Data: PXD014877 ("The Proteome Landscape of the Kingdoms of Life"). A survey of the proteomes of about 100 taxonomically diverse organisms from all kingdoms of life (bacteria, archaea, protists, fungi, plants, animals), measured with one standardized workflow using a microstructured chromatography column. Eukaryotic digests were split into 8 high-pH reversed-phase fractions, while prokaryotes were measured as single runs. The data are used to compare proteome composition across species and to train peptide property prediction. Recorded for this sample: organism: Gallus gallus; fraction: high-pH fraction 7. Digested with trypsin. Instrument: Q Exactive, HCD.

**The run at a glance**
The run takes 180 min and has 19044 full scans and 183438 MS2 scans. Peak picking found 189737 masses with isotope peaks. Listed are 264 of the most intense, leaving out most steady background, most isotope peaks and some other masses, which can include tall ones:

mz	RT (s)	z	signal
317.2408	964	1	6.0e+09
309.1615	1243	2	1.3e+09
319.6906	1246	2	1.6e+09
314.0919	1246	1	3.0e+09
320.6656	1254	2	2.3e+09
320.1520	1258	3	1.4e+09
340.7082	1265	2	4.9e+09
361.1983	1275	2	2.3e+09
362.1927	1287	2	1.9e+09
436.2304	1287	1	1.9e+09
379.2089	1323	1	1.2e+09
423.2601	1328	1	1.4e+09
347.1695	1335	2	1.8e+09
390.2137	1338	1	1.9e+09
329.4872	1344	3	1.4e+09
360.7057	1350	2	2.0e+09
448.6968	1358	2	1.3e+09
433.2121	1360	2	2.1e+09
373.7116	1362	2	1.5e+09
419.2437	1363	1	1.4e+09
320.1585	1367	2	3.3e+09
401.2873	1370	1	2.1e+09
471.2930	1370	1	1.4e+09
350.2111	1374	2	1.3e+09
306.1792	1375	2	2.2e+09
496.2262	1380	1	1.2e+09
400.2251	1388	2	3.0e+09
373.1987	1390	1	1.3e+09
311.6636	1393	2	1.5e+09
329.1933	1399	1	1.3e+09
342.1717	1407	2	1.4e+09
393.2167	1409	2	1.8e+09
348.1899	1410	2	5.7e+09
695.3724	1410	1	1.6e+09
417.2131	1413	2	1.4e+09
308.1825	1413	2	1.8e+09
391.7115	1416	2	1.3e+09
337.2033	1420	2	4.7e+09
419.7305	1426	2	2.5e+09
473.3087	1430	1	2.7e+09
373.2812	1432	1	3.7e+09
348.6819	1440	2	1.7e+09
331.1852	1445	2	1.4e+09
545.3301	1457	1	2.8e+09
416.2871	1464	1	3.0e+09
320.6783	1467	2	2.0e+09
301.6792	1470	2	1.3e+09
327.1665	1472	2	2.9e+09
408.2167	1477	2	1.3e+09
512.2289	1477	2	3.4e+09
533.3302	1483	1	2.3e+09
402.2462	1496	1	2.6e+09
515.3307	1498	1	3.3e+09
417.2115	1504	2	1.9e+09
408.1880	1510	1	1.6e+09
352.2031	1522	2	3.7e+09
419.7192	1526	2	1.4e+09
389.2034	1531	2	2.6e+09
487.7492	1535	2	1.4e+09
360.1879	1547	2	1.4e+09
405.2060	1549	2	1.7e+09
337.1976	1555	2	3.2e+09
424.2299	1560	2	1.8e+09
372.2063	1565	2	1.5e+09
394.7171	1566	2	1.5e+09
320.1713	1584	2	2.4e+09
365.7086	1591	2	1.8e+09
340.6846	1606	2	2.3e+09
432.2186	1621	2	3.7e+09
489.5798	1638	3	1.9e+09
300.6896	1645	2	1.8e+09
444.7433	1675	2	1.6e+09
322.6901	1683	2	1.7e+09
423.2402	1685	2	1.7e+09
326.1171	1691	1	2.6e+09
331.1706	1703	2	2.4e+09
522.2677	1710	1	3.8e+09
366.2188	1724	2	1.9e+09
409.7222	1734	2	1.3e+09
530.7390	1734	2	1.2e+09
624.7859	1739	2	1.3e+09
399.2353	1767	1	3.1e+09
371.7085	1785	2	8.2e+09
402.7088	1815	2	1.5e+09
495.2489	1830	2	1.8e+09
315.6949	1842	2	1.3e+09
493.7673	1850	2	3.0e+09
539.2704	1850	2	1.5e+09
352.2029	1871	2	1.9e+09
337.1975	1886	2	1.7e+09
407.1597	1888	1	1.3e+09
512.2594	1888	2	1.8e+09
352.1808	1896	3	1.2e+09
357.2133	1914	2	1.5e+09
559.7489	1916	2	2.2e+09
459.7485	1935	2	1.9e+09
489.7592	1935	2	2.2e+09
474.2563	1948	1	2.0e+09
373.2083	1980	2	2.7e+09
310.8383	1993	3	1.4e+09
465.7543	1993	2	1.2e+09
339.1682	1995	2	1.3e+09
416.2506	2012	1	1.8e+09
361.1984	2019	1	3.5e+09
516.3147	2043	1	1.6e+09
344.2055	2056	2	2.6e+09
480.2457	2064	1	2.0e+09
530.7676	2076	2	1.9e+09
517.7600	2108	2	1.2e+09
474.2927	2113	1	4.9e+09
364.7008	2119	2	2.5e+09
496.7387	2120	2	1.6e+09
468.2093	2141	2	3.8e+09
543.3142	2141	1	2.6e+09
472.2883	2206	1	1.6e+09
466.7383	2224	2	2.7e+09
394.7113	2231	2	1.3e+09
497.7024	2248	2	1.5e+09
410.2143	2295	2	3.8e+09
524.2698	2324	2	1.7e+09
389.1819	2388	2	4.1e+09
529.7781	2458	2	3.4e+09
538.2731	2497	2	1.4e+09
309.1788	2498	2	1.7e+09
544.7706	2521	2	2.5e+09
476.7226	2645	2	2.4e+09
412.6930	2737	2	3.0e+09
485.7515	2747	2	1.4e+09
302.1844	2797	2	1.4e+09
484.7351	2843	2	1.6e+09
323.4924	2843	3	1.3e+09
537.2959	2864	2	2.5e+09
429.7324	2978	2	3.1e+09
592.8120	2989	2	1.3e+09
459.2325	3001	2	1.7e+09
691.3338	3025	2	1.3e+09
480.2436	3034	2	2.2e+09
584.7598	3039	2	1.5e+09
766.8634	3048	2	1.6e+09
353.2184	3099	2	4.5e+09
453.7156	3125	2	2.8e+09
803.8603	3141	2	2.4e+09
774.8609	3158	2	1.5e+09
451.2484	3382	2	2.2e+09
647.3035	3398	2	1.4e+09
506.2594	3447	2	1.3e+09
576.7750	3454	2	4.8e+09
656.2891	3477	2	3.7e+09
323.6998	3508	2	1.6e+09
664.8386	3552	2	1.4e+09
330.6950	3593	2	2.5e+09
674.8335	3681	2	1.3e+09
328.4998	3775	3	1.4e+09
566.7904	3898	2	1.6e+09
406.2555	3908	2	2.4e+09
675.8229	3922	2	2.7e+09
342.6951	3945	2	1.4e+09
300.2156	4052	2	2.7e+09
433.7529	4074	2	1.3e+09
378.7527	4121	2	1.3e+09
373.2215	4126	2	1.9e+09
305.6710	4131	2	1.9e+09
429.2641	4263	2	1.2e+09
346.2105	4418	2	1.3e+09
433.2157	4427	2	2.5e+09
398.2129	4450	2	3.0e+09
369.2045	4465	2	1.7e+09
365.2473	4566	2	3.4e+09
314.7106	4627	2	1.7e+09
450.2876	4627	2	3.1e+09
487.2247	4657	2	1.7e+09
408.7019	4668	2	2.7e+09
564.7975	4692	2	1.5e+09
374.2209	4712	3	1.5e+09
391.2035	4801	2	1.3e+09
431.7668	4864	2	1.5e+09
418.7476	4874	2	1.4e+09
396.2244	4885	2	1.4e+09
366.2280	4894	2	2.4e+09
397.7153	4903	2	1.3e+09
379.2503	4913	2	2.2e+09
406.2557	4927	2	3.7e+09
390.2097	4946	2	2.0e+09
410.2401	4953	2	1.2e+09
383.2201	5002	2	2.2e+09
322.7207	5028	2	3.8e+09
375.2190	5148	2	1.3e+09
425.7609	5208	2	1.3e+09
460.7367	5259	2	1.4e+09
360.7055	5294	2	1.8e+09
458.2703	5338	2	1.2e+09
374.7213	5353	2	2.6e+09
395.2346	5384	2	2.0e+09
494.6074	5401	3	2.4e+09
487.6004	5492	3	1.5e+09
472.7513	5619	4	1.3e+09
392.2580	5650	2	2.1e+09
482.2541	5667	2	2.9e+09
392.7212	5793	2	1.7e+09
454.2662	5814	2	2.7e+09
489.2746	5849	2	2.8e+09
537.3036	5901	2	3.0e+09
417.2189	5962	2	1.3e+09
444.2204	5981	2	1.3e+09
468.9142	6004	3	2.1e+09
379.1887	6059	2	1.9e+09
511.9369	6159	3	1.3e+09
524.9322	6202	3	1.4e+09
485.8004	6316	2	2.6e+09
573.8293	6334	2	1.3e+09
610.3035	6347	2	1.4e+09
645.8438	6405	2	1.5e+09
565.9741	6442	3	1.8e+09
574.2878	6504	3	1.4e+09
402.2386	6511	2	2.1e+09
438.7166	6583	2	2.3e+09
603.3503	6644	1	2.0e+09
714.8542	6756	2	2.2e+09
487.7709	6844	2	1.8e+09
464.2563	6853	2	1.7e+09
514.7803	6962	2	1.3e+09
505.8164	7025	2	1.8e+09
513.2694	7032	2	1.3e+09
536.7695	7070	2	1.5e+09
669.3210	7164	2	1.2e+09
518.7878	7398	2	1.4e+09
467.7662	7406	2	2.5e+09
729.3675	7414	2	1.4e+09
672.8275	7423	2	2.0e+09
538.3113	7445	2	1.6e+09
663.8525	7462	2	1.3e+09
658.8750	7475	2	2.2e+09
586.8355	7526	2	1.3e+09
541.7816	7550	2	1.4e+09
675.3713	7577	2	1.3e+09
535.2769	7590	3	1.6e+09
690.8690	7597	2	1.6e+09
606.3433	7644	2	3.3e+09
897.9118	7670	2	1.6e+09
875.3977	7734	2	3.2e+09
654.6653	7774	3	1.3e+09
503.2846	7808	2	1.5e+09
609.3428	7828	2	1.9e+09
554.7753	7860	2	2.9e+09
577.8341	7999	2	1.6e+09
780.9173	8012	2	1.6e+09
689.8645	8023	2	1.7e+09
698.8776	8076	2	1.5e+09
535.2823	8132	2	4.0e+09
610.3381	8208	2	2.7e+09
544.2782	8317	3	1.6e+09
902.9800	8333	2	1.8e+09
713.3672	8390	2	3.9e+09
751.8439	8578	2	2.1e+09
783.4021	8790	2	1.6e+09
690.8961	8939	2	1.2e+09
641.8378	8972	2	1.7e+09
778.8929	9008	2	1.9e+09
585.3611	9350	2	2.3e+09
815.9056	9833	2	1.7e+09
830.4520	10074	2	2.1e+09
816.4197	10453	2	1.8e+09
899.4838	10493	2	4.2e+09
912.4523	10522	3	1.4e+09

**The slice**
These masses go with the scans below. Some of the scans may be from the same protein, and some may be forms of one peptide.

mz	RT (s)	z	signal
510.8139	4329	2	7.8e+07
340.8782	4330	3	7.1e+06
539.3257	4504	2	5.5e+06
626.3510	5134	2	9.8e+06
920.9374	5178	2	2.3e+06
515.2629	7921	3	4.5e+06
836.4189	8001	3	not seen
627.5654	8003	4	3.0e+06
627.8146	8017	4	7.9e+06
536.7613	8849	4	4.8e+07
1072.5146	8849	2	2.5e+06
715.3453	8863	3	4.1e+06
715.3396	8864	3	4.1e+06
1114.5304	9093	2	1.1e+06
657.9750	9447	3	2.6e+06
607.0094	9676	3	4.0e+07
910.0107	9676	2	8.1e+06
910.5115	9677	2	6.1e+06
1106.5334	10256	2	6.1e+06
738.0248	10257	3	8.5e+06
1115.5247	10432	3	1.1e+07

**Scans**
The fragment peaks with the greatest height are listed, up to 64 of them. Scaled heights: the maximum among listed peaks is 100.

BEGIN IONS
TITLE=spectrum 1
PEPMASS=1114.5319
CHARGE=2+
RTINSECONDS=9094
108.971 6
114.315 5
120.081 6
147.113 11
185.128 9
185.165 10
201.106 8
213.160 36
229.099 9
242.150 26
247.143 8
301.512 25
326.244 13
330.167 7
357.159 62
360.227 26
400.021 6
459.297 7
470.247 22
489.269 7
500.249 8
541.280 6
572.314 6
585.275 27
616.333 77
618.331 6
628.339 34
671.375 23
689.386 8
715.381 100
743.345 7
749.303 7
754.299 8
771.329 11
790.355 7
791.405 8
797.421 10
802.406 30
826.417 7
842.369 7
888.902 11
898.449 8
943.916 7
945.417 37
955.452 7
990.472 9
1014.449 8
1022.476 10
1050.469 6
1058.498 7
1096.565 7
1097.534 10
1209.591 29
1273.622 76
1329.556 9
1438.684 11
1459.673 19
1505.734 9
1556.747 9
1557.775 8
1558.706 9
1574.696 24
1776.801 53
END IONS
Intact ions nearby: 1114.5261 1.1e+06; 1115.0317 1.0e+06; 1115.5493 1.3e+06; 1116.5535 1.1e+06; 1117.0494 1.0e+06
Peak labels: 147.113 is y1+, 618.331 is y5+, 715.381 is y6+, 990.472 is y8+, 1273.622 is y10+, 1459.673 is y12+, 1574.696 is y13+, 1022.476 is y17++, 185.128 is b2+, 541.280 is b5+, 826.417 is b8+, 955.452 is b9+, 357.159 is internal PMQ
Top hit: ALPMQIDGEPWM(+15.99)QPPC(+57.02)TIK
Confidence in the match: 99%

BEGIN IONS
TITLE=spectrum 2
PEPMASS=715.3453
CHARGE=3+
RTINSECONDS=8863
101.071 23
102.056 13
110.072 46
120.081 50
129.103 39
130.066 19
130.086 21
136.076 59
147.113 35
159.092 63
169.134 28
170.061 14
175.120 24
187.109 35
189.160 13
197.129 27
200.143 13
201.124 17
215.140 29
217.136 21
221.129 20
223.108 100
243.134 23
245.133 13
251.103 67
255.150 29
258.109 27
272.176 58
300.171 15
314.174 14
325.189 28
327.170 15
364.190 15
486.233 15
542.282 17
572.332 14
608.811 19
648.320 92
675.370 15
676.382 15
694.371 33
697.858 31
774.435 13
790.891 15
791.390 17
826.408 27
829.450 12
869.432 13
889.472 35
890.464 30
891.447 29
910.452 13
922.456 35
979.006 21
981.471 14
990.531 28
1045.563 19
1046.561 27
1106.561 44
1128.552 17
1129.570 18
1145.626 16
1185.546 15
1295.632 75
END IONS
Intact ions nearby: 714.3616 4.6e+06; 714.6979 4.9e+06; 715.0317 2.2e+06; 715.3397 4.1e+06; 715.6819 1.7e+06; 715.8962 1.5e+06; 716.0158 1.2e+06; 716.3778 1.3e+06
Peak labels: 175.120 is y1+, 572.332 is y4+, 869.432 is y6+, 542.282 is y8++, 1295.632 is y10+, 648.320 is y10++, 697.858 is y11++, 790.891 is y13++, 826.408 is y14++, 251.103 is b2+, 364.190 is b3+, 223.108 is a2+, 258.109 is internal AAD, 314.174 is internal LEA, 102.056 is E immonium, 110.072 is H immonium, 120.081 is F immonium, 136.076 is Y immonium, 791.390 is y13++ 13C
Top hit: SYLEAADVPDTLC(+57.02)HHLFR
Confidence in the match: 99%

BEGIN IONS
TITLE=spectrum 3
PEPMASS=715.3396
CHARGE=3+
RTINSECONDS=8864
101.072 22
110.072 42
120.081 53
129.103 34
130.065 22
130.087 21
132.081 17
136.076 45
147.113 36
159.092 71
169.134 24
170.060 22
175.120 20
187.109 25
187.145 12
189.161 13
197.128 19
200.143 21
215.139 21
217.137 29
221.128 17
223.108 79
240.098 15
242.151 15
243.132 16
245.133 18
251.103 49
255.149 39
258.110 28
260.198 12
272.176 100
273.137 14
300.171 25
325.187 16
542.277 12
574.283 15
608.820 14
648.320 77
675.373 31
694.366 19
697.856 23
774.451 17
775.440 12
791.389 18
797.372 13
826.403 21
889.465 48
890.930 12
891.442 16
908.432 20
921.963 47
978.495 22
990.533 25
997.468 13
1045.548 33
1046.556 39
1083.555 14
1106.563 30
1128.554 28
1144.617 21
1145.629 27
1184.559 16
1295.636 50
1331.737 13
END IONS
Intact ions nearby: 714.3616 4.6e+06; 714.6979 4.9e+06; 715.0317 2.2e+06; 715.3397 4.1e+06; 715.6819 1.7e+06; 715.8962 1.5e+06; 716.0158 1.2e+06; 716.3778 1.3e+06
The same precursor as scan 2 and at about the same time. The peaks in common include that scan's b2+, y1+, y8++, y10+, y10++, y11++ and y14++.
Peak labels: 175.120 is y1+, 1083.555 is y8+, 542.277 is y8++, 1295.636 is y10+, 648.320 is y10++, 697.856 is y11++, 826.403 is y14++, 890.930 is y15++, 251.103 is b2+, 223.108 is a2+, 258.110 is internal AAD, 110.072 is H immonium, 120.081 is F immonium, 136.076 is Y immonium
Top hit: SYLEAADVPDTLC(+57.02)HHLFR
Confidence in the match: 80%

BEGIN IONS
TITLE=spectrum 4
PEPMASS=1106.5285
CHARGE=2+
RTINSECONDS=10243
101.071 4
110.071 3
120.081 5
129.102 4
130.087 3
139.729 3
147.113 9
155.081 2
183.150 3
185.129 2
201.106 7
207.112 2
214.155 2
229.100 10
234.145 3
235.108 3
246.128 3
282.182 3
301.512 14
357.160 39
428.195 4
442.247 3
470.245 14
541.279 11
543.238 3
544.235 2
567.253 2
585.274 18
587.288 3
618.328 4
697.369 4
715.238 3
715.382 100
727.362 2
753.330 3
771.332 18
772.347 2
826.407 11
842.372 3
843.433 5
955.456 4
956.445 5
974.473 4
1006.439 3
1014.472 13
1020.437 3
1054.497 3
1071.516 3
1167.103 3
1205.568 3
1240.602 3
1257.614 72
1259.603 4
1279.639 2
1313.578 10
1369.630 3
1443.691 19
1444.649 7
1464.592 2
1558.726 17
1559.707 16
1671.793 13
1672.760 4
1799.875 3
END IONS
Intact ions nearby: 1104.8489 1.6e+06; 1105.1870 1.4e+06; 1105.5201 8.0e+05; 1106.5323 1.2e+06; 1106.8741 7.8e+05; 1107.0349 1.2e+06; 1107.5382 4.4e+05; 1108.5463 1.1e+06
Compared with scan 1, this peptide measures about 16.01 Da lighter. Recurring here: that scan's b2+, b5+, b8+, b9+, y1+, y5+ and y6+. Moved by the same mass, divided by the ion's charge: that scan's y8+ to 974.473, y10+ to 1257.614, y12+ to 1443.691, y17++ to 1014.472.
Peak labels: 147.113 is y1+, 618.328 is y5+, 715.382 is y6+, 843.433 is y7+, 974.473 is y8+, 1257.614 is y10+, 1443.691 is y12+, 1671.793 is y14+, 1014.472 is y17++, 185.129 is b2+, 282.182 is b3+, 541.279 is b5+, 826.407 is b8+, 955.456 is b9+, 1369.630 is b12+, 129.102 is y1-H2O+, 130.087 is y1-NH3+, 697.369 is y6-H2O+, 201.106 is internal PM-CO, 229.100 is internal PM, 357.160 is internal PMQ, 470.245 is internal LPMQ, 543.238 is internal PWMQ, 585.274 is internal PMQID, 101.071 is Q immonium
Top hit: ALPMQIDGEPWMQPPC(+57.02)TIK
Confidence in the match: 99%

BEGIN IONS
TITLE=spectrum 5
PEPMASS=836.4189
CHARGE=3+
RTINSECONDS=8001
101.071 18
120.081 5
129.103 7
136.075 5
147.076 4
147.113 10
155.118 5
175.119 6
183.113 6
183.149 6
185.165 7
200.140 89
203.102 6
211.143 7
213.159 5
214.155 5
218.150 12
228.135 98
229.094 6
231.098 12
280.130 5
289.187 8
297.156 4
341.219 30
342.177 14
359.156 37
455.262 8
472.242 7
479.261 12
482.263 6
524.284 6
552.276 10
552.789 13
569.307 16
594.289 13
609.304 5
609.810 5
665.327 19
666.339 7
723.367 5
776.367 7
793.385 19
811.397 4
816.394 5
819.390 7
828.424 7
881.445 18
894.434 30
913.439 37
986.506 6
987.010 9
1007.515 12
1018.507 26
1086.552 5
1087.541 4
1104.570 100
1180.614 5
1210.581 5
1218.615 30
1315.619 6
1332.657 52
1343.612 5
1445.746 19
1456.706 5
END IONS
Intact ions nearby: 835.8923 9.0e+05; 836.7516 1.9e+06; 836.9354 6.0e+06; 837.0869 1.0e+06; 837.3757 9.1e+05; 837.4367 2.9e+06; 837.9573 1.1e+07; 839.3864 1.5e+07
Peak labels: 147.113 is y1+, 482.263 is y4+, 1210.581 is y10+, 816.394 is y13++, 913.439 is y15++, 1018.507 is y17++, 231.098 is b2+, 359.156 is b3+, 472.242 is b4+, 129.103 is y1-H2O+, 881.445 is y15-CH4SO++, 986.506 is y17-CH4SO++, 203.102 is a2+, 101.071 is Q immonium, 120.081 is F immonium, 987.010 is y17-CH4SO++ 13C
Top hit: TEQLPLPPFHHPM(+15.99)LQQDSFTK
Confidence in the match: 90%

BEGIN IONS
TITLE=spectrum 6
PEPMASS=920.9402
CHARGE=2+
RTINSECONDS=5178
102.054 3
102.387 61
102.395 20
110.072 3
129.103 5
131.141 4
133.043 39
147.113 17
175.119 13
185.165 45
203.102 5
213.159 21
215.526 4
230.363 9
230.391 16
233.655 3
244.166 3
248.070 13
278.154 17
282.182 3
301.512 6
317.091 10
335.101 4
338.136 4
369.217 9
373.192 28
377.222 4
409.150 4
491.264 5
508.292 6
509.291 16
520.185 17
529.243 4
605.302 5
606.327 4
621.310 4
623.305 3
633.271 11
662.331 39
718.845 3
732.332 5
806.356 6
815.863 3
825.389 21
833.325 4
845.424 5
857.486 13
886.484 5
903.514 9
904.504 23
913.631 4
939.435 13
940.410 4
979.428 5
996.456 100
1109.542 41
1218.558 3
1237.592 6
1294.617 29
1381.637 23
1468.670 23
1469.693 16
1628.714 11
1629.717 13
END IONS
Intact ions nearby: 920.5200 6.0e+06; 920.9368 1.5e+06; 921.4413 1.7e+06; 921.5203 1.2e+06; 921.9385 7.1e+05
Peak labels: 147.113 is y1+, 278.154 is y2+, 377.222 is y3+, 491.264 is y4+, 605.302 is y6+, 662.331 is y7+, 825.389 is y8+, 939.435 is y9+, 996.456 is y10+, 1109.542 is y11+, 1237.592 is y12+, 1294.617 is y13+, 1381.637 is y14+, 1468.670 is y15+, 1628.714 is y16+, 213.159 is b2+, 373.192 is b3+, 732.332 is b7+, 845.424 is b8+, 129.103 is y1-H2O+, 979.428 is y10-NH3+, 806.356 is y16-NH3++, 529.243 is b5-H2O+, 1218.558 is b12-H2O+, 185.165 is a2+, 248.070 is internal C(+57.02)S, 317.091 is internal C(+57.02)SS-H2O, 335.101 is internal C(+57.02)SS, 133.043 is C(cam) immonium, 1629.717 is y16+ 13C
Top hit: VIC(+57.02)SSGQIGNYGGGNVMK
Confidence in the match: 99%

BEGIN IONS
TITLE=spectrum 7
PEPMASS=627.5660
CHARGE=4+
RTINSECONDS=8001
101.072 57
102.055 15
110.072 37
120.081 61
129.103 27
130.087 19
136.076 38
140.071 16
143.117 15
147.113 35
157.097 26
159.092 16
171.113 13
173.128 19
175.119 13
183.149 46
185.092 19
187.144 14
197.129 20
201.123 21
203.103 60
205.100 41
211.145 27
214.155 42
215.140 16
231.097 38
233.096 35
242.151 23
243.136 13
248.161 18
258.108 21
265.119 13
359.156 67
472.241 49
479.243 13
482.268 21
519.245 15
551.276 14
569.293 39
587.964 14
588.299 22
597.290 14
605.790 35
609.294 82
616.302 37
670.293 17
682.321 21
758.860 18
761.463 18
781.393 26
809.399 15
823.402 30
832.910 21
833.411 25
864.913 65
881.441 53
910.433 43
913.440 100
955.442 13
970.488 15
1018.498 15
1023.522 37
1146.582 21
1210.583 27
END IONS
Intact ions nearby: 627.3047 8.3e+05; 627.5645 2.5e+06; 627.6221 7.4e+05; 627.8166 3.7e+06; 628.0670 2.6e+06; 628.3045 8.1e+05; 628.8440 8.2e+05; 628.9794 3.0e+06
The same neutral mass as scan 5, in a different charge state and at about the same time. Shared peaks include that scan's b2+, b3+, b4+, y1+, y10+, y15++ and y17++.
Peak labels: 147.113 is y1+, 248.161 is y2+, 597.290 is y5+, 1210.583 is y10+, 605.790 is y10++, 864.913 is y14++, 913.440 is y15++, 609.294 is y15+++, 1018.498 is y17++, 231.097 is b2+, 359.156 is b3+, 472.241 is b4+, 569.293 is b5+, 129.103 is y1-H2O+, 130.087 is y1-NH3+, 1146.582 is y10-CH4SO+, 832.910 is y14-CH4SO++, 881.441 is y15-CH4SO++, 203.103 is a2+, 183.149 is internal LP-CO, 211.145 is internal LP, 214.155 is internal QL-CO, 242.151 is internal QL, 258.108 is internal EQ, 479.243 is internal PPFH, 519.245 is internal PFHH, 616.302 is internal PPFHH, 101.072 is Q immonium, 102.055 is E immonium, 110.072 is H immonium, 120.081 is F immonium, 833.411 is y14-CH4SO++ 13C
Top hit: TEQLPLPPFHHPM(+15.99)LQQDSFTK
Confidence in the match: 99%

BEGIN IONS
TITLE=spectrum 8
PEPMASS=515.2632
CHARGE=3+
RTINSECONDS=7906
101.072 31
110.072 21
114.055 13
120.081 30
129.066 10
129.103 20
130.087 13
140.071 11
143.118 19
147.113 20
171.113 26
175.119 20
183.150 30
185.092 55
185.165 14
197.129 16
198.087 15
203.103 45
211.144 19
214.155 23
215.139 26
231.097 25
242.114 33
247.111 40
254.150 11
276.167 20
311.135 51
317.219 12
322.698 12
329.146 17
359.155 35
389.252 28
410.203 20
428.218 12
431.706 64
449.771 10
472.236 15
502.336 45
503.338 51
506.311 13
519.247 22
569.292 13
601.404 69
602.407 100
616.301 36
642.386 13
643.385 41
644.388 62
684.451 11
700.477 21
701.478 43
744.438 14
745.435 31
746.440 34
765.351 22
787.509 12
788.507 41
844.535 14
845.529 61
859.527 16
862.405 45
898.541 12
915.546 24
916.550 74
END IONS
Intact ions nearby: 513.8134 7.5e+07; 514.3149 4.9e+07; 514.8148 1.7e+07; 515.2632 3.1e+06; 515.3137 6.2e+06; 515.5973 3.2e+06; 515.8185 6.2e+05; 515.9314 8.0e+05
Against scan 5, this peptide measures about 963.47 Da lighter. Recurring here: that scan's b2+, b3+ and b4+. Shifted by that mass, divided by the ion's charge: that scan's y10+ to 247.111 (y2+ here), y15++ to 431.706 (y7++ here).
Peak labels: 247.111 is y2+, 765.351 is y6+, 862.405 is y7+, 431.706 is y7++, 231.097 is b2+, 359.155 is b3+, 472.236 is b4+, 569.292 is b5+, 203.103 is a2+, 101.072 is Q immonium, 110.072 is H immonium, 120.081 is F immonium
Top hit: TEQLPLPPFHHPM
Confidence in the match: 99%

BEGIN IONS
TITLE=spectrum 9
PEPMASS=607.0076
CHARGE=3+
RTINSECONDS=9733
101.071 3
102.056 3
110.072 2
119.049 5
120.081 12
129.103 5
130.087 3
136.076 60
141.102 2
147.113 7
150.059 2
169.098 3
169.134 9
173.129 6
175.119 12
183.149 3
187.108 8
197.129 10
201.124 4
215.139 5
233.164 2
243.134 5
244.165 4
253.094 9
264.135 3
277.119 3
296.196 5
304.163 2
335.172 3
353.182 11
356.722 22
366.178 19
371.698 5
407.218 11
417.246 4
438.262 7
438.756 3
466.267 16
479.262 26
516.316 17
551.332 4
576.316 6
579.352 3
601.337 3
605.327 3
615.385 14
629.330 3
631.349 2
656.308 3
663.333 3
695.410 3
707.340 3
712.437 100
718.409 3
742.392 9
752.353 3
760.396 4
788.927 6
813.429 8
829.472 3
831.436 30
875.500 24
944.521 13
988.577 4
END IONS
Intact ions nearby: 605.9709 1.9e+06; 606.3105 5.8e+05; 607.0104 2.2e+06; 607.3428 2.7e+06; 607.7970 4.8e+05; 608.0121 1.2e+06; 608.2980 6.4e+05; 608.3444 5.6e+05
Peak labels: 175.119 is y1+, 304.163 is y2+, 417.246 is y3+, 516.316 is y4+, 615.385 is y5+, 712.437 is y6+, 356.722 is y6++, 875.500 is y7+, 988.577 is y8+, 253.094 is b2+, 366.178 is b3+, 479.262 is b4+, 576.316 is b5+, 760.396 is b7+, 831.436 is b8+, 944.521 is b9+, 695.410 is y6-NH3+, 742.392 is b7-H2O+, 371.698 is b7-H2O++, 813.429 is b8-H2O+, 407.218 is b8-H2O++, 601.337 is p-NH3+++, 169.134 is internal PV-CO, 197.129 is internal PV, 215.139 is internal LE-CO, 243.134 is internal LE, 296.196 is internal PVV, 353.182 is internal PPSA, 466.267 is internal PPSAI, 629.330 is internal PPSAIY, 102.056 is E immonium, 110.072 is H immonium, 136.076 is Y immonium
Top hit: DHILPPSAIYPVVLER
Confidence in the match: 99%

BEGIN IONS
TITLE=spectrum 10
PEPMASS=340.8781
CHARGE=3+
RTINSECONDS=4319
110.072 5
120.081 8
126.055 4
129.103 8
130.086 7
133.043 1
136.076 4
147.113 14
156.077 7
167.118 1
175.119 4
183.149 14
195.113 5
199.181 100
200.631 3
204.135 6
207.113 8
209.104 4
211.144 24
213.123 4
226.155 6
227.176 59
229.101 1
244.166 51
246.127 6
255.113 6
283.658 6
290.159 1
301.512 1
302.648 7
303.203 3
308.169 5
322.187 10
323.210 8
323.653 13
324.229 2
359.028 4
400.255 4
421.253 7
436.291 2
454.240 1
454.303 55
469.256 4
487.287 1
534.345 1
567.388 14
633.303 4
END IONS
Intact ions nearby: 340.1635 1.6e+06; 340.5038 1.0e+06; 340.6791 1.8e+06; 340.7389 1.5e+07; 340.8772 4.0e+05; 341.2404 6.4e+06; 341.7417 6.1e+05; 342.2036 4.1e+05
Peak labels: 147.113 is y1+, 204.135 is y2+, 303.203 is y3+, 400.255 is y4+, 200.631 is y4++, 487.287 is y5+, 209.104 is b2+, 308.169 is b3+, 421.253 is b4+, 534.345 is b5+, 129.103 is y1-H2O+, 130.086 is y1-NH3+, 290.159 is b3-H2O+, 110.072 is H immonium
Top hit: HAVLLSPVGK
Confidence in the match: 90%

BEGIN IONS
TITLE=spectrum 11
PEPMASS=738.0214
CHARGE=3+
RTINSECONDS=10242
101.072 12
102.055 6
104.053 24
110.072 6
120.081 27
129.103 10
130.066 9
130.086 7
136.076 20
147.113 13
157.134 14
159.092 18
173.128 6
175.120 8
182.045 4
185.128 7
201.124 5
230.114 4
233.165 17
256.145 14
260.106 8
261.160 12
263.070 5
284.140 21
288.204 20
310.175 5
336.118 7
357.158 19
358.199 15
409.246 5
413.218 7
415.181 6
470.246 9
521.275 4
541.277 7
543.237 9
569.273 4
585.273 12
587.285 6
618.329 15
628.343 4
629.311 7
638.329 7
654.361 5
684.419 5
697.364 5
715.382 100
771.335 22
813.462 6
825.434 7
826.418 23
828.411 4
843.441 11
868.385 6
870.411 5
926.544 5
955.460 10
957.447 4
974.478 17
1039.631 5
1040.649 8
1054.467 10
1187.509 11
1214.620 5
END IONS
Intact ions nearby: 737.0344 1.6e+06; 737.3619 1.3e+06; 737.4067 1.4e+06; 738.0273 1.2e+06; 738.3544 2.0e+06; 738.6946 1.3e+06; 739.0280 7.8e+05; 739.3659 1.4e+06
Same neutral mass as scan 4, at another charge and at about the same time. The peaks in common include scan 4's b5+, b8+, b9+, y1+, y5+, y6+, y7+ and y8+.
Peak labels: 147.113 is y1+, 521.275 is y4+, 618.329 is y5+, 715.382 is y6+, 358.199 is y6++, 843.441 is y7+, 974.478 is y8+, 629.311 is y10++, 185.128 is b2+, 413.218 is b4+, 541.277 is b5+, 654.361 is b6+, 826.418 is b8+, 955.460 is b9+, 129.103 is y1-H2O+, 130.086 is y1-NH3+, 697.364 is y6-H2O+, 825.434 is y7-H2O+, 957.447 is y8-NH3+, 771.335 is y13-NH3++, 157.134 is a2+, 256.145 is internal PW-CO, 260.106 is internal MQ, 284.140 is internal PW, 357.158 is internal PMQ, 415.181 is internal PWM, 470.246 is internal LPMQ, 543.237 is internal PWMQ, 569.273 is internal PPC(+57.02)TI, 585.273 is internal PMQID, 101.072 is Q immonium, 102.055 is E immonium, 104.053 is M immonium, 159.092 is W immonium
Top hit: ALPMQIDGEPWMQPPC(+57.02)TIK
Confidence in the match: 99%

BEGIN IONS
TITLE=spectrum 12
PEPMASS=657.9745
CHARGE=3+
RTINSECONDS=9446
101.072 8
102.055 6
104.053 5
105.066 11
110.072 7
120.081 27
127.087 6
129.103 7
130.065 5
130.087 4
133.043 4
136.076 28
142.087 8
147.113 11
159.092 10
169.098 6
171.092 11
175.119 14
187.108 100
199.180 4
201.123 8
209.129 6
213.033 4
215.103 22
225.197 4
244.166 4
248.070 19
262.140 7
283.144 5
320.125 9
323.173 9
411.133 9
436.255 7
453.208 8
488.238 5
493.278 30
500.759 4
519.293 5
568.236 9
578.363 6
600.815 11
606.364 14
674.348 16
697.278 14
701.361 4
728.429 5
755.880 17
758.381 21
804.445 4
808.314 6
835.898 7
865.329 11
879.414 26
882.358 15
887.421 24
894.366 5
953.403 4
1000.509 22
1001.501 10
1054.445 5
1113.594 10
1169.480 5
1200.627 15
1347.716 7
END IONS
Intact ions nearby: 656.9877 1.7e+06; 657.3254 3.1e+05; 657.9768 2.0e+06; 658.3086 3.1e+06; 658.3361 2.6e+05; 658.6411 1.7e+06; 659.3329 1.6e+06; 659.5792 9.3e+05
Peak labels: 147.113 is y1+, 262.140 is y2+, 488.238 is y4+, 701.361 is y6+, 758.381 is y7+, 887.421 is y8+, 1000.509 is y9+, 500.759 is y9++, 1113.594 is y10+, 1200.627 is y11+, 600.815 is y11++, 674.348 is y12++, 755.880 is y13++, 835.898 is y14++, 879.414 is y15++, 215.103 is b2+, 129.103 is y1-H2O+, 130.087 is y1-NH3+, 187.108 is a2+, 201.123 is internal SL, 248.070 is internal SC(+57.02), 411.133 is internal SC(+57.02)Y, 102.055 is E immonium, 120.081 is F immonium, 133.043 is C(cam) immonium, 136.076 is Y immonium
Top hit: DVSC(+57.02)YFSLLEGGRPEDK
Confidence in the match: 99%

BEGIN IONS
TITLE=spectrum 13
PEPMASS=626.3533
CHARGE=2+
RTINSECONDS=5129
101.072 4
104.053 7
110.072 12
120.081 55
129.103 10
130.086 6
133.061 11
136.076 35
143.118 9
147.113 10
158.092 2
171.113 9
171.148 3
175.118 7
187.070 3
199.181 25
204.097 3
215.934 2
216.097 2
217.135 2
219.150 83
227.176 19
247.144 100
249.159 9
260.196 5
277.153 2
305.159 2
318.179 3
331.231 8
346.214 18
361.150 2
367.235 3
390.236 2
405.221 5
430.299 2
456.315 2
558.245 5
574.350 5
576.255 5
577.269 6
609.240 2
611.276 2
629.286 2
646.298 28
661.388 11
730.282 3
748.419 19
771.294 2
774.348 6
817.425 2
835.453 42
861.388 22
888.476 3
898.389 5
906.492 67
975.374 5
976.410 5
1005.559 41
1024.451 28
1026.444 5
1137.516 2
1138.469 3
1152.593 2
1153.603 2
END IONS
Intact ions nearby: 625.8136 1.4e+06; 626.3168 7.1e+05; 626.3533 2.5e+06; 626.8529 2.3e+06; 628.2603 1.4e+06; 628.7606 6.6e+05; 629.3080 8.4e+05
Peak labels: 147.113 is y1+, 260.196 is y2+, 331.231 is y3+, 430.299 is y4+, 574.350 is y6+, 661.388 is y7+, 748.419 is y8+, 835.453 is y9+, 906.492 is y10+, 1005.559 is y11+, 247.144 is b2+, 346.214 is b3+, 129.103 is y1-H2O+, 130.086 is y1-NH3+, 888.476 is y10-H2O+, 219.150 is a2+, 143.118 is internal VA-CO, 171.113 is internal VA, 318.179 is internal FVA, 120.081 is F immonium
Top hit: VFVASSSGSVAIK
Confidence in the match: 99%

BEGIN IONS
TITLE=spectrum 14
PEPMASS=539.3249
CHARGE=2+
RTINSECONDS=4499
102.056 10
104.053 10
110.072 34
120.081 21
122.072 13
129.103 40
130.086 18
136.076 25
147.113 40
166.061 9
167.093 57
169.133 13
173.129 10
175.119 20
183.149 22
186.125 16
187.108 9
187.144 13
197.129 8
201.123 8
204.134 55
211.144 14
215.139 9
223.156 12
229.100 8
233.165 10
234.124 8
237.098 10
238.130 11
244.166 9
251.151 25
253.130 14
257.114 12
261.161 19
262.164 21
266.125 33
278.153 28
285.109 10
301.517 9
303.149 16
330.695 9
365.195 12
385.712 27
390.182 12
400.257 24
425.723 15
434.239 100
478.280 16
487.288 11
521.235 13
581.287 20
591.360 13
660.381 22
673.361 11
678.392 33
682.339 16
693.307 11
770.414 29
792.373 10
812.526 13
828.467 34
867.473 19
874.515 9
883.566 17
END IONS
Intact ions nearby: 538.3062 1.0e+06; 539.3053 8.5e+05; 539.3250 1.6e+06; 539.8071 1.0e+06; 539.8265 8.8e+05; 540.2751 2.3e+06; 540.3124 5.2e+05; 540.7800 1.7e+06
Relative to scan 10, the neutral mass is about 57.02 Da heavier. Shared peaks include scan 10's y1+, y2+, y4+ and y5+. Moved by the same mass: that scan's b2+ to 266.125, b3+ to 365.195, b4+ to 478.280, b5+ to 591.360.
Peak labels: 147.113 is y1+, 204.134 is y2+, 400.257 is y4+, 487.288 is y5+, 812.526 is y8+, 883.566 is y9+, 266.125 is b2+, 365.195 is b3+, 478.280 is b4+, 591.360 is b5+, 678.392 is b6+, 874.515 is b8+, 129.103 is y1-H2O+, 130.086 is y1-NH3+, 186.125 is y2-H2O+, 187.108 is y2-NH3+, 660.381 is b6-H2O+, 330.695 is b6-H2O++, 167.093 is a1+, 238.130 is a2+, 110.072 is H immonium
Top hit: H(+57.02)AVLLSPVGK
Confidence in the match: 80%
Could also be: (+57.02)-HAVLLSPVGK (10%)
The peaks do not settle the modification site.

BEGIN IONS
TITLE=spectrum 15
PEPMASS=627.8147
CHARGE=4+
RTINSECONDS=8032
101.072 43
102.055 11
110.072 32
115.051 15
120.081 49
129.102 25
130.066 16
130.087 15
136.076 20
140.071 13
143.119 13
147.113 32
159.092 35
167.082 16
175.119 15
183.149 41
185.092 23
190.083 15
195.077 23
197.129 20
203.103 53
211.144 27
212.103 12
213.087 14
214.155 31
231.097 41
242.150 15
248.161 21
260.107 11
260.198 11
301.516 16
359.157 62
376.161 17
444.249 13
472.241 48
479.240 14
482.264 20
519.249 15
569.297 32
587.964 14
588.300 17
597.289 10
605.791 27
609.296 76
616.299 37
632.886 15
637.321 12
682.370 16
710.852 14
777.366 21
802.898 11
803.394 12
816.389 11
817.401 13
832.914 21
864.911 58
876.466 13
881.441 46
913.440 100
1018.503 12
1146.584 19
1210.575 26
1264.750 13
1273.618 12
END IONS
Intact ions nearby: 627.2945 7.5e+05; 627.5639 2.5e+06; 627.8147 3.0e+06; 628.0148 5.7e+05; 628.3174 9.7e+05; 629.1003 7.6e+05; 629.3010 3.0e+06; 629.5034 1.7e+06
Peak labels: 147.113 is y1+, 248.161 is y2+, 482.264 is y4+, 597.289 is y5+, 1210.575 is y10+, 605.791 is y10++, 816.389 is y13++, 864.911 is y14++, 913.440 is y15++, 609.296 is y15+++, 1018.503 is y17++, 231.097 is b2+, 359.157 is b3+, 472.241 is b4+, 569.297 is b5+, 682.370 is b6+, 129.102 is y1-H2O+, 130.087 is y1-NH3+, 1146.584 is y10-CH4SO+, 832.914 is y14-CH4SO++, 881.441 is y15-CH4SO++, 213.087 is b2-H2O+, 203.103 is a2+, 444.249 is a4+, 183.149 is internal LP-CO, 211.144 is internal LP, 214.155 is internal QL-CO, 242.150 is internal QL, 479.240 is internal PPFH, 519.249 is internal PFHH, 616.299 is internal PPFHH, 101.072 is Q immonium, 102.055 is E immonium, 110.072 is H immonium, 120.081 is F immonium
Top hit: TEQLPLPPFHHPM(+15.99)LQQDSFTK selected as M+1
Confidence in the match: 99%

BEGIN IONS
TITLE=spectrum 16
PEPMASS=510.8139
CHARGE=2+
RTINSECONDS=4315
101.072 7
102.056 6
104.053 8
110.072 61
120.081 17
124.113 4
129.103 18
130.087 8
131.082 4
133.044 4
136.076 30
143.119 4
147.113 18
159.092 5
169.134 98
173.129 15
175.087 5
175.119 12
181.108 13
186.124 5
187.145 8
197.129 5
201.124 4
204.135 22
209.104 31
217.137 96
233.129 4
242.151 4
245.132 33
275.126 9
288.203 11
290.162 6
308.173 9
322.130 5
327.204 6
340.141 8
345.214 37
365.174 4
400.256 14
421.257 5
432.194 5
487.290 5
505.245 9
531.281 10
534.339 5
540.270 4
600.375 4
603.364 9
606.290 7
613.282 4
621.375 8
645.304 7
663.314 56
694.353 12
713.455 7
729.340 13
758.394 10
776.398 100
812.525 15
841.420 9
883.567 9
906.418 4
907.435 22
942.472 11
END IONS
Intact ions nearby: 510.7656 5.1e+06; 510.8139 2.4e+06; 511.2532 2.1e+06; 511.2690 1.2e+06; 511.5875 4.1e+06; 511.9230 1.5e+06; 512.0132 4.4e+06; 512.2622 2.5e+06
Same neutral mass as scan 10, at another charge and at about the same time. The peaks in common include scan 10's b2+, b3+, b4+, b5+, y1+, y2+, y4+ and y5+.
Peak labels: 147.113 is y1+, 204.135 is y2+, 400.256 is y4+, 487.290 is y5+, 600.375 is y6+, 713.455 is y7+, 812.525 is y8+, 883.567 is y9+, 209.104 is b2+, 308.173 is b3+, 421.257 is b4+, 534.339 is b5+, 621.375 is b6+, 129.103 is y1-H2O+, 130.087 is y1-NH3+, 186.124 is y2-H2O+, 290.162 is b3-H2O+, 603.364 is b6-H2O+, 181.108 is a2+, 110.072 is H immonium
Top hit: HAVLLSPVGK
Confidence in the match: 99%

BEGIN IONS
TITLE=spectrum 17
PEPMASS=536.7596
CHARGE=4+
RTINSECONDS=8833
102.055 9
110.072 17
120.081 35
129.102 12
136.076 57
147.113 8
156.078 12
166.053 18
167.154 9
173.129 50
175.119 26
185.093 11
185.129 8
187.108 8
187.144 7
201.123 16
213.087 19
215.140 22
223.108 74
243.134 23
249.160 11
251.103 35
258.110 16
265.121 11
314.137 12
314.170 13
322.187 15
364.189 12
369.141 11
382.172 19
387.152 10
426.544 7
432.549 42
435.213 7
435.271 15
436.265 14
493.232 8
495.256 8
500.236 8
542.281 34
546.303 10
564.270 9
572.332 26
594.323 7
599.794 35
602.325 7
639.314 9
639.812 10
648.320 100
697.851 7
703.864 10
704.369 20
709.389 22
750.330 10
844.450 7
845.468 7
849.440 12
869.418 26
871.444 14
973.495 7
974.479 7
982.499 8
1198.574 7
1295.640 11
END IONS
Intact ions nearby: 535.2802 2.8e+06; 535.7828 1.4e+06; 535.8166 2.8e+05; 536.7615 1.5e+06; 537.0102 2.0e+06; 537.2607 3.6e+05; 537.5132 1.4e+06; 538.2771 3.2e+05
The same neutral mass as scan 2, in a different charge state. The peaks in common include scan 2's b3+, y1+, y4+, y6+, y8++, y10+, y10++ and y11++.
Peak labels: 175.119 is y1+, 322.187 is y2+, 435.271 is y3+, 572.332 is y4+, 709.389 is y5+, 869.418 is y6+, 435.213 is y6++, 982.499 is y7+, 542.281 is y8++, 1198.574 is y9+, 599.794 is y9++, 1295.640 is y10+, 648.320 is y10++, 432.549 is y10+++, 697.851 is y11++, 251.103 is b2+, 364.189 is b3+, 493.232 is b4+, 564.270 is b5+, 750.330 is b7+, 639.314 is y10-H2O++, 639.812 is y10-NH3++, 223.108 is a2+, 185.093 is internal PD-CO, 187.144 is internal TL-CO, 213.087 is internal PD, 215.140 is internal TL, 243.134 is internal LE, 258.110 is internal AAD, 314.137 is internal PDT, 314.170 is internal LEA, 387.152 is internal EAAD, 102.055 is E immonium, 110.072 is H immonium, 120.081 is F immonium, 136.076 is Y immonium
Top hit: SYLEAADVPDTLC(+57.02)HHLFR
Confidence in the match: 99%

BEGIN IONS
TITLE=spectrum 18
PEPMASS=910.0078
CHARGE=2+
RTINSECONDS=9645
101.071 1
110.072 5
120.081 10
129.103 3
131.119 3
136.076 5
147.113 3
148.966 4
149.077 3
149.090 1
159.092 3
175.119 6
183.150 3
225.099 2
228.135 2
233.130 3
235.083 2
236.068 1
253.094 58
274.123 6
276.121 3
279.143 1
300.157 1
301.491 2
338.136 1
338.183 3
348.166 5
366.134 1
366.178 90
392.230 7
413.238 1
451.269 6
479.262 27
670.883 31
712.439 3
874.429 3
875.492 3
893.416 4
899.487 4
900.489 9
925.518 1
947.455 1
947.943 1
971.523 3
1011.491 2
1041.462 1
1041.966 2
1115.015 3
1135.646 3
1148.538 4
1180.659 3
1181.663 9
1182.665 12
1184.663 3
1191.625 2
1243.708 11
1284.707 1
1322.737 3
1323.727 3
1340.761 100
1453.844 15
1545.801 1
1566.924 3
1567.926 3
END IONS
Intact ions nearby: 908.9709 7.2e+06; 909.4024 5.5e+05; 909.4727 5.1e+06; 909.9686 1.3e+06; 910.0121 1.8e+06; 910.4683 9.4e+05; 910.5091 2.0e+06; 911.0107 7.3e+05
Same neutral mass as scan 9, at another charge. The peaks in common include scan 9's b2+, b3+, b4+, y1+, y6+ and y7+.
Peak labels: 175.119 is y1+, 712.439 is y6+, 875.492 is y7+, 1243.708 is y11+, 1340.761 is y12+, 670.883 is y12++, 1453.844 is y13+, 1566.924 is y14+, 253.094 is b2+, 366.178 is b3+, 479.262 is b4+, 1323.727 is y12-NH3+, 235.083 is b2-H2O+, 348.166 is b3-H2O+, 225.099 is a2+, 338.183 is a3+, 451.269 is a4+, 110.072 is H immonium, 136.076 is Y immonium, 1567.926 is y14+ 13C
Top hit: DHILPPSAIYPVVLER
Confidence in the match: 90%

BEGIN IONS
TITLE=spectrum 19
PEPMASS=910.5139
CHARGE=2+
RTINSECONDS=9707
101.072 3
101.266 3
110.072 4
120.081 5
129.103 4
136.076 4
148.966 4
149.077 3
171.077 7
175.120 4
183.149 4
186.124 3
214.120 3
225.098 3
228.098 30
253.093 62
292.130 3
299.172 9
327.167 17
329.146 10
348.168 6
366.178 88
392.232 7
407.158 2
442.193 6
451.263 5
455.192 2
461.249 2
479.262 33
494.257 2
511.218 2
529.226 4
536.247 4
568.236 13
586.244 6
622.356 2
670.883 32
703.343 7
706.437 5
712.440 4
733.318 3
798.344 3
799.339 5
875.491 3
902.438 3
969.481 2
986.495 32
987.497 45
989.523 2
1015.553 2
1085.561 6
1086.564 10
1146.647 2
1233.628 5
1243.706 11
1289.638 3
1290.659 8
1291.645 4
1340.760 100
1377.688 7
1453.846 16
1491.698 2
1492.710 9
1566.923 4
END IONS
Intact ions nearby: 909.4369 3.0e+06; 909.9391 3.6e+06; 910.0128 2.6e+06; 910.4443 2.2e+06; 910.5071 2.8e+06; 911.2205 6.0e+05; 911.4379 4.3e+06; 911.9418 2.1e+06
Peak labels: 175.120 is y1+, 712.440 is y6+, 875.491 is y7+, 1146.647 is y10+, 1243.706 is y11+, 622.356 is y11++, 1340.760 is y12+, 670.883 is y12++, 1453.846 is y13+, 1566.923 is y14+, 253.093 is b2+, 366.178 is b3+, 479.262 is b4+, 348.168 is b3-H2O+, 461.249 is b4-H2O+, 225.098 is a2+, 451.263 is a4+, 110.072 is H immonium, 136.076 is Y immonium
Top hit: DHILPPSAIYPVVLER selected as M+1
Confidence in the match: 99%

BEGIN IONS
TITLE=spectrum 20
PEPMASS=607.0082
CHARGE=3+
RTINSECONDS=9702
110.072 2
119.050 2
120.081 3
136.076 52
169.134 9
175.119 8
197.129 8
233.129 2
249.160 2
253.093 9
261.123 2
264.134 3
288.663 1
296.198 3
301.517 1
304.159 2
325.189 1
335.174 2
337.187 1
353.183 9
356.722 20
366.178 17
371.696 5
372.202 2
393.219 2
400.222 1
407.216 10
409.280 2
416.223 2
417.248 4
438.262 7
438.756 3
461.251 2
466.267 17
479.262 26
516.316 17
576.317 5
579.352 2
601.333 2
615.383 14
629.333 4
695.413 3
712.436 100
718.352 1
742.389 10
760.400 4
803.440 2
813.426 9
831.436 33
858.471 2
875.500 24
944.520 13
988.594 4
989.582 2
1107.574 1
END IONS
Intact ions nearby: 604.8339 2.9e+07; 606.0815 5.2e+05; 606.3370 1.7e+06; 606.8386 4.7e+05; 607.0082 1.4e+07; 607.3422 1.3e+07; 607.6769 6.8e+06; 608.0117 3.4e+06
Same neutral mass as scan 18, in a different charge state. Shared peaks include scan 18's b2+, b3+, b4+, y1+, y6+ and y7+.
Peak labels: 175.119 is y1+, 304.159 is y2+, 417.248 is y3+, 516.316 is y4+, 615.383 is y5+, 712.436 is y6+, 356.722 is y6++, 875.500 is y7+, 253.093 is b2+, 366.178 is b3+, 479.262 is b4+, 576.317 is b5+, 288.663 is b5++, 337.187 is b6++, 760.400 is b7+, 831.436 is b8+, 416.223 is b8++, 944.520 is b9+, 400.222 is y3-NH3+, 695.413 is y6-NH3+, 858.471 is y7-NH3+, 461.251 is b4-H2O+, 742.389 is b7-H2O+, 371.696 is b7-H2O++, 813.426 is b8-H2O+, 407.216 is b8-H2O++, 803.440 is a8+, 601.333 is p-NH3+++, 169.134 is internal PV-CO, 197.129 is internal PV, 233.129 is internal YP-CO, 261.123 is internal YP, 296.198 is internal PVV, 353.183 is internal PPSA, 409.280 is internal PVVL, 466.267 is internal PPSAI, 629.333 is internal PPSAIY, 110.072 is H immonium, 136.076 is Y immonium
Top hit: DHILPPSAIYPVVLER
Confidence in the match: 99%

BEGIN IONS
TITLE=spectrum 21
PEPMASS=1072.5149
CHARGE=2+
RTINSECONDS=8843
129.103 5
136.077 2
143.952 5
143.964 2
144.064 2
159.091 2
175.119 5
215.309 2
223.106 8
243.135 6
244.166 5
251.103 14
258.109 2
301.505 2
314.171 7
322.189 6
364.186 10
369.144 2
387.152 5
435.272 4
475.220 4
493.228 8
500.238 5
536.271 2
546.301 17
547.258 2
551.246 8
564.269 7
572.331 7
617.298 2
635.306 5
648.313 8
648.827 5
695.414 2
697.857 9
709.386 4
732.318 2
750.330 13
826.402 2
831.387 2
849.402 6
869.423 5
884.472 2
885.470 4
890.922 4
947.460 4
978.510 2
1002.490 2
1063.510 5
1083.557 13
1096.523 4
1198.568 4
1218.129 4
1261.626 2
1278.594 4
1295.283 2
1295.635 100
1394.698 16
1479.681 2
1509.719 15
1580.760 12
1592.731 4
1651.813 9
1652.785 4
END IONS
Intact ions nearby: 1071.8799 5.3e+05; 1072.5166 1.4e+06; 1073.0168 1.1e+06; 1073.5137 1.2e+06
Same neutral mass as scan 2, in a different charge state and at about the same time. The peaks in common include that scan's b3+, y1+, y4+, y6+, y10+, y10++, y11++ and y14++.
Peak labels: 175.119 is y1+, 322.189 is y2+, 435.272 is y3+, 572.331 is y4+, 709.386 is y5+, 869.423 is y6+, 1083.557 is y8+, 1198.568 is y9+, 1295.635 is y10+, 648.313 is y10++, 1394.698 is y11+, 697.857 is y11++, 1509.719 is y12+, 1580.760 is y13+, 1651.813 is y14+, 826.402 is y14++, 890.922 is y15++, 947.460 is y16++, 251.103 is b2+, 364.186 is b3+, 493.228 is b4+, 564.269 is b5+, 635.306 is b6+, 750.330 is b7+, 849.402 is b8+, 1278.594 is y10-NH3+, 475.220 is b4-H2O+, 617.298 is b6-H2O+, 732.318 is b7-H2O+, 831.387 is b8-H2O+, 223.106 is a2+, 536.271 is a5+, 1063.510 is p-H2O++, 243.135 is internal LE, 258.109 is internal AAD, 314.171 is internal LEA, 387.152 is internal EAAD, 136.077 is Y immonium
Top hit: SYLEAADVPDTLC(+57.02)HHLFR
Confidence in the match: 99%

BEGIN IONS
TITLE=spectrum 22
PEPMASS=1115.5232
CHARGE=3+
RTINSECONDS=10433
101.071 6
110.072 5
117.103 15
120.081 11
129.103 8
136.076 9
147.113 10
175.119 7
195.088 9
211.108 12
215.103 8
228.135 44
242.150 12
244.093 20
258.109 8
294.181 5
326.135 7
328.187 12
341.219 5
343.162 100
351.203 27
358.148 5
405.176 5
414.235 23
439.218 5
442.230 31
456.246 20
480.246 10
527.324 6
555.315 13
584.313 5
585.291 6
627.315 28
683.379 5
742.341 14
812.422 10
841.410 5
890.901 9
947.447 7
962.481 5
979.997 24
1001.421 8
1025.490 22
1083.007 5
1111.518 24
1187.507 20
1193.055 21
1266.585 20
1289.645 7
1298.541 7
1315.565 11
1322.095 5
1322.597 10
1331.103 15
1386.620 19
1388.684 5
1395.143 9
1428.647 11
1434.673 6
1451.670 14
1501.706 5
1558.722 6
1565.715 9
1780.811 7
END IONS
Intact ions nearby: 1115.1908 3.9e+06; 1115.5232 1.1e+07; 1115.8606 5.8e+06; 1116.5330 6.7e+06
Peak labels: 147.113 is y1+, 294.181 is y2+, 351.203 is y3+, 480.246 is y4+, 627.315 is y5+, 742.341 is y6+, 841.410 is y7+, 1187.507 is y10+, 1315.565 is y11+, 1428.647 is y12+, 1565.715 is y13+, 1780.811 is y15+, 890.901 is y15++, 947.447 is y16++, 1025.490 is y18++, 1083.007 is y19++, 1111.518 is y20++, 1193.055 is y21++, 1266.585 is y22++, 1331.103 is y23++, 1395.143 is y24++, 1451.670 is y25++, 1558.722 is y27++, 228.135 is b2+, 343.162 is b3+, 442.230 is b4+, 555.315 is b5+, 683.379 is b6+, 812.422 is b7+, 129.103 is y1-H2O+, 1298.541 is y11-NH3+, 1322.095 is y23-H2O++, 1322.597 is y23-NH3++, 1386.620 is y24-NH3++, 211.108 is b2-NH3+, 326.135 is b3-NH3+, 414.235 is a4+, 215.103 is internal DV, 242.150 is internal LQ, 244.093 is internal QD, 258.109 is internal QE, 328.187 is internal DVL, 341.219 is internal VLQ, 405.176 is internal QEF, 456.246 is internal QDVL, 101.071 is Q immonium, 110.072 is H immonium, 120.081 is F immonium, 136.076 is Y immonium
Top hit: VQDVLQEFYGDGVLSQHLQGEC(+57.02)VDFEGFK selected as M+1
Confidence in the match: 99%

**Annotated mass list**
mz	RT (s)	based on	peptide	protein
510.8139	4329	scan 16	HAVLLSPVGK	MGMT
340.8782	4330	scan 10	HAVLLSPVGK	MGMT
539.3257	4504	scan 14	H(+57.02)AVLLSPVGK (site uncertain)	MGMT
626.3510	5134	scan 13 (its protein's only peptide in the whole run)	VFVASSSGSVAIK	SH3BGRL2 (rests on one peptide)
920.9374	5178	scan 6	VIC(+57.02)SSGQIGNYGGGNVMK	MGMT
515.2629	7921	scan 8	TEQLPLPPFHHPM	MGMT
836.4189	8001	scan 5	TEQLPLPPFHHPM(+15.99)LQQDSFTK	MGMT
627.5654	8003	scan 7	TEQLPLPPFHHPM(+15.99)LQQDSFTK	MGMT
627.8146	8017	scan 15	TEQLPLPPFHHPM(+15.99)LQQDSFTK selected as M+1	MGMT
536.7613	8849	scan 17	SYLEAADVPDTLC(+57.02)HHLFR	DGKA
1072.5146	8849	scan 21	SYLEAADVPDTLC(+57.02)HHLFR	DGKA
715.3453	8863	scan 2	SYLEAADVPDTLC(+57.02)HHLFR	DGKA
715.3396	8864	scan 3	SYLEAADVPDTLC(+57.02)HHLFR (uncertain)	DGKA, if the peptide is right
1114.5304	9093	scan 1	ALPMQIDGEPWM(+15.99)QPPC(+57.02)TIK	DGKA
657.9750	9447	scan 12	DVSC(+57.02)YFSLLEGGRPEDK	DGKA
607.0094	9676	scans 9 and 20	DHILPPSAIYPVVLER	DGKA
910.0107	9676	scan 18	DHILPPSAIYPVVLER	DGKA
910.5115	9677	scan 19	DHILPPSAIYPVVLER selected as M+1	DGKA
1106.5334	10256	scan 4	ALPMQIDGEPWMQPPC(+57.02)TIK	DGKA
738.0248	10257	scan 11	ALPMQIDGEPWMQPPC(+57.02)TIK	DGKA
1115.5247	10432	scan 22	VQDVLQEFYGDGVLSQHLQGEC(+57.02)VDFEGFK selected as M+1	DGKA

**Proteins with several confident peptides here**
- Scans 1, 2, 4, 9, 11, 12, 17, 18, 19, 20, 21 and 22: 5 peptides of Diacylglycerol kinase (DGKA, A0A8V0ZZL0). These scans cover residues 58-86, 91-108, 127-143, 356-371 and 721-739 of its 769 residues. Scan 3 may belong here too.
- Scans 5, 6, 7, 8, 10, 14, 15 and 16: 4 peptides of Methylated-DNA--protein-cysteine methyltransferase (MGMT, A0A1D5PYE3). These scans cover residues 85-94, 155-175 and 227-244 of its 260 residues.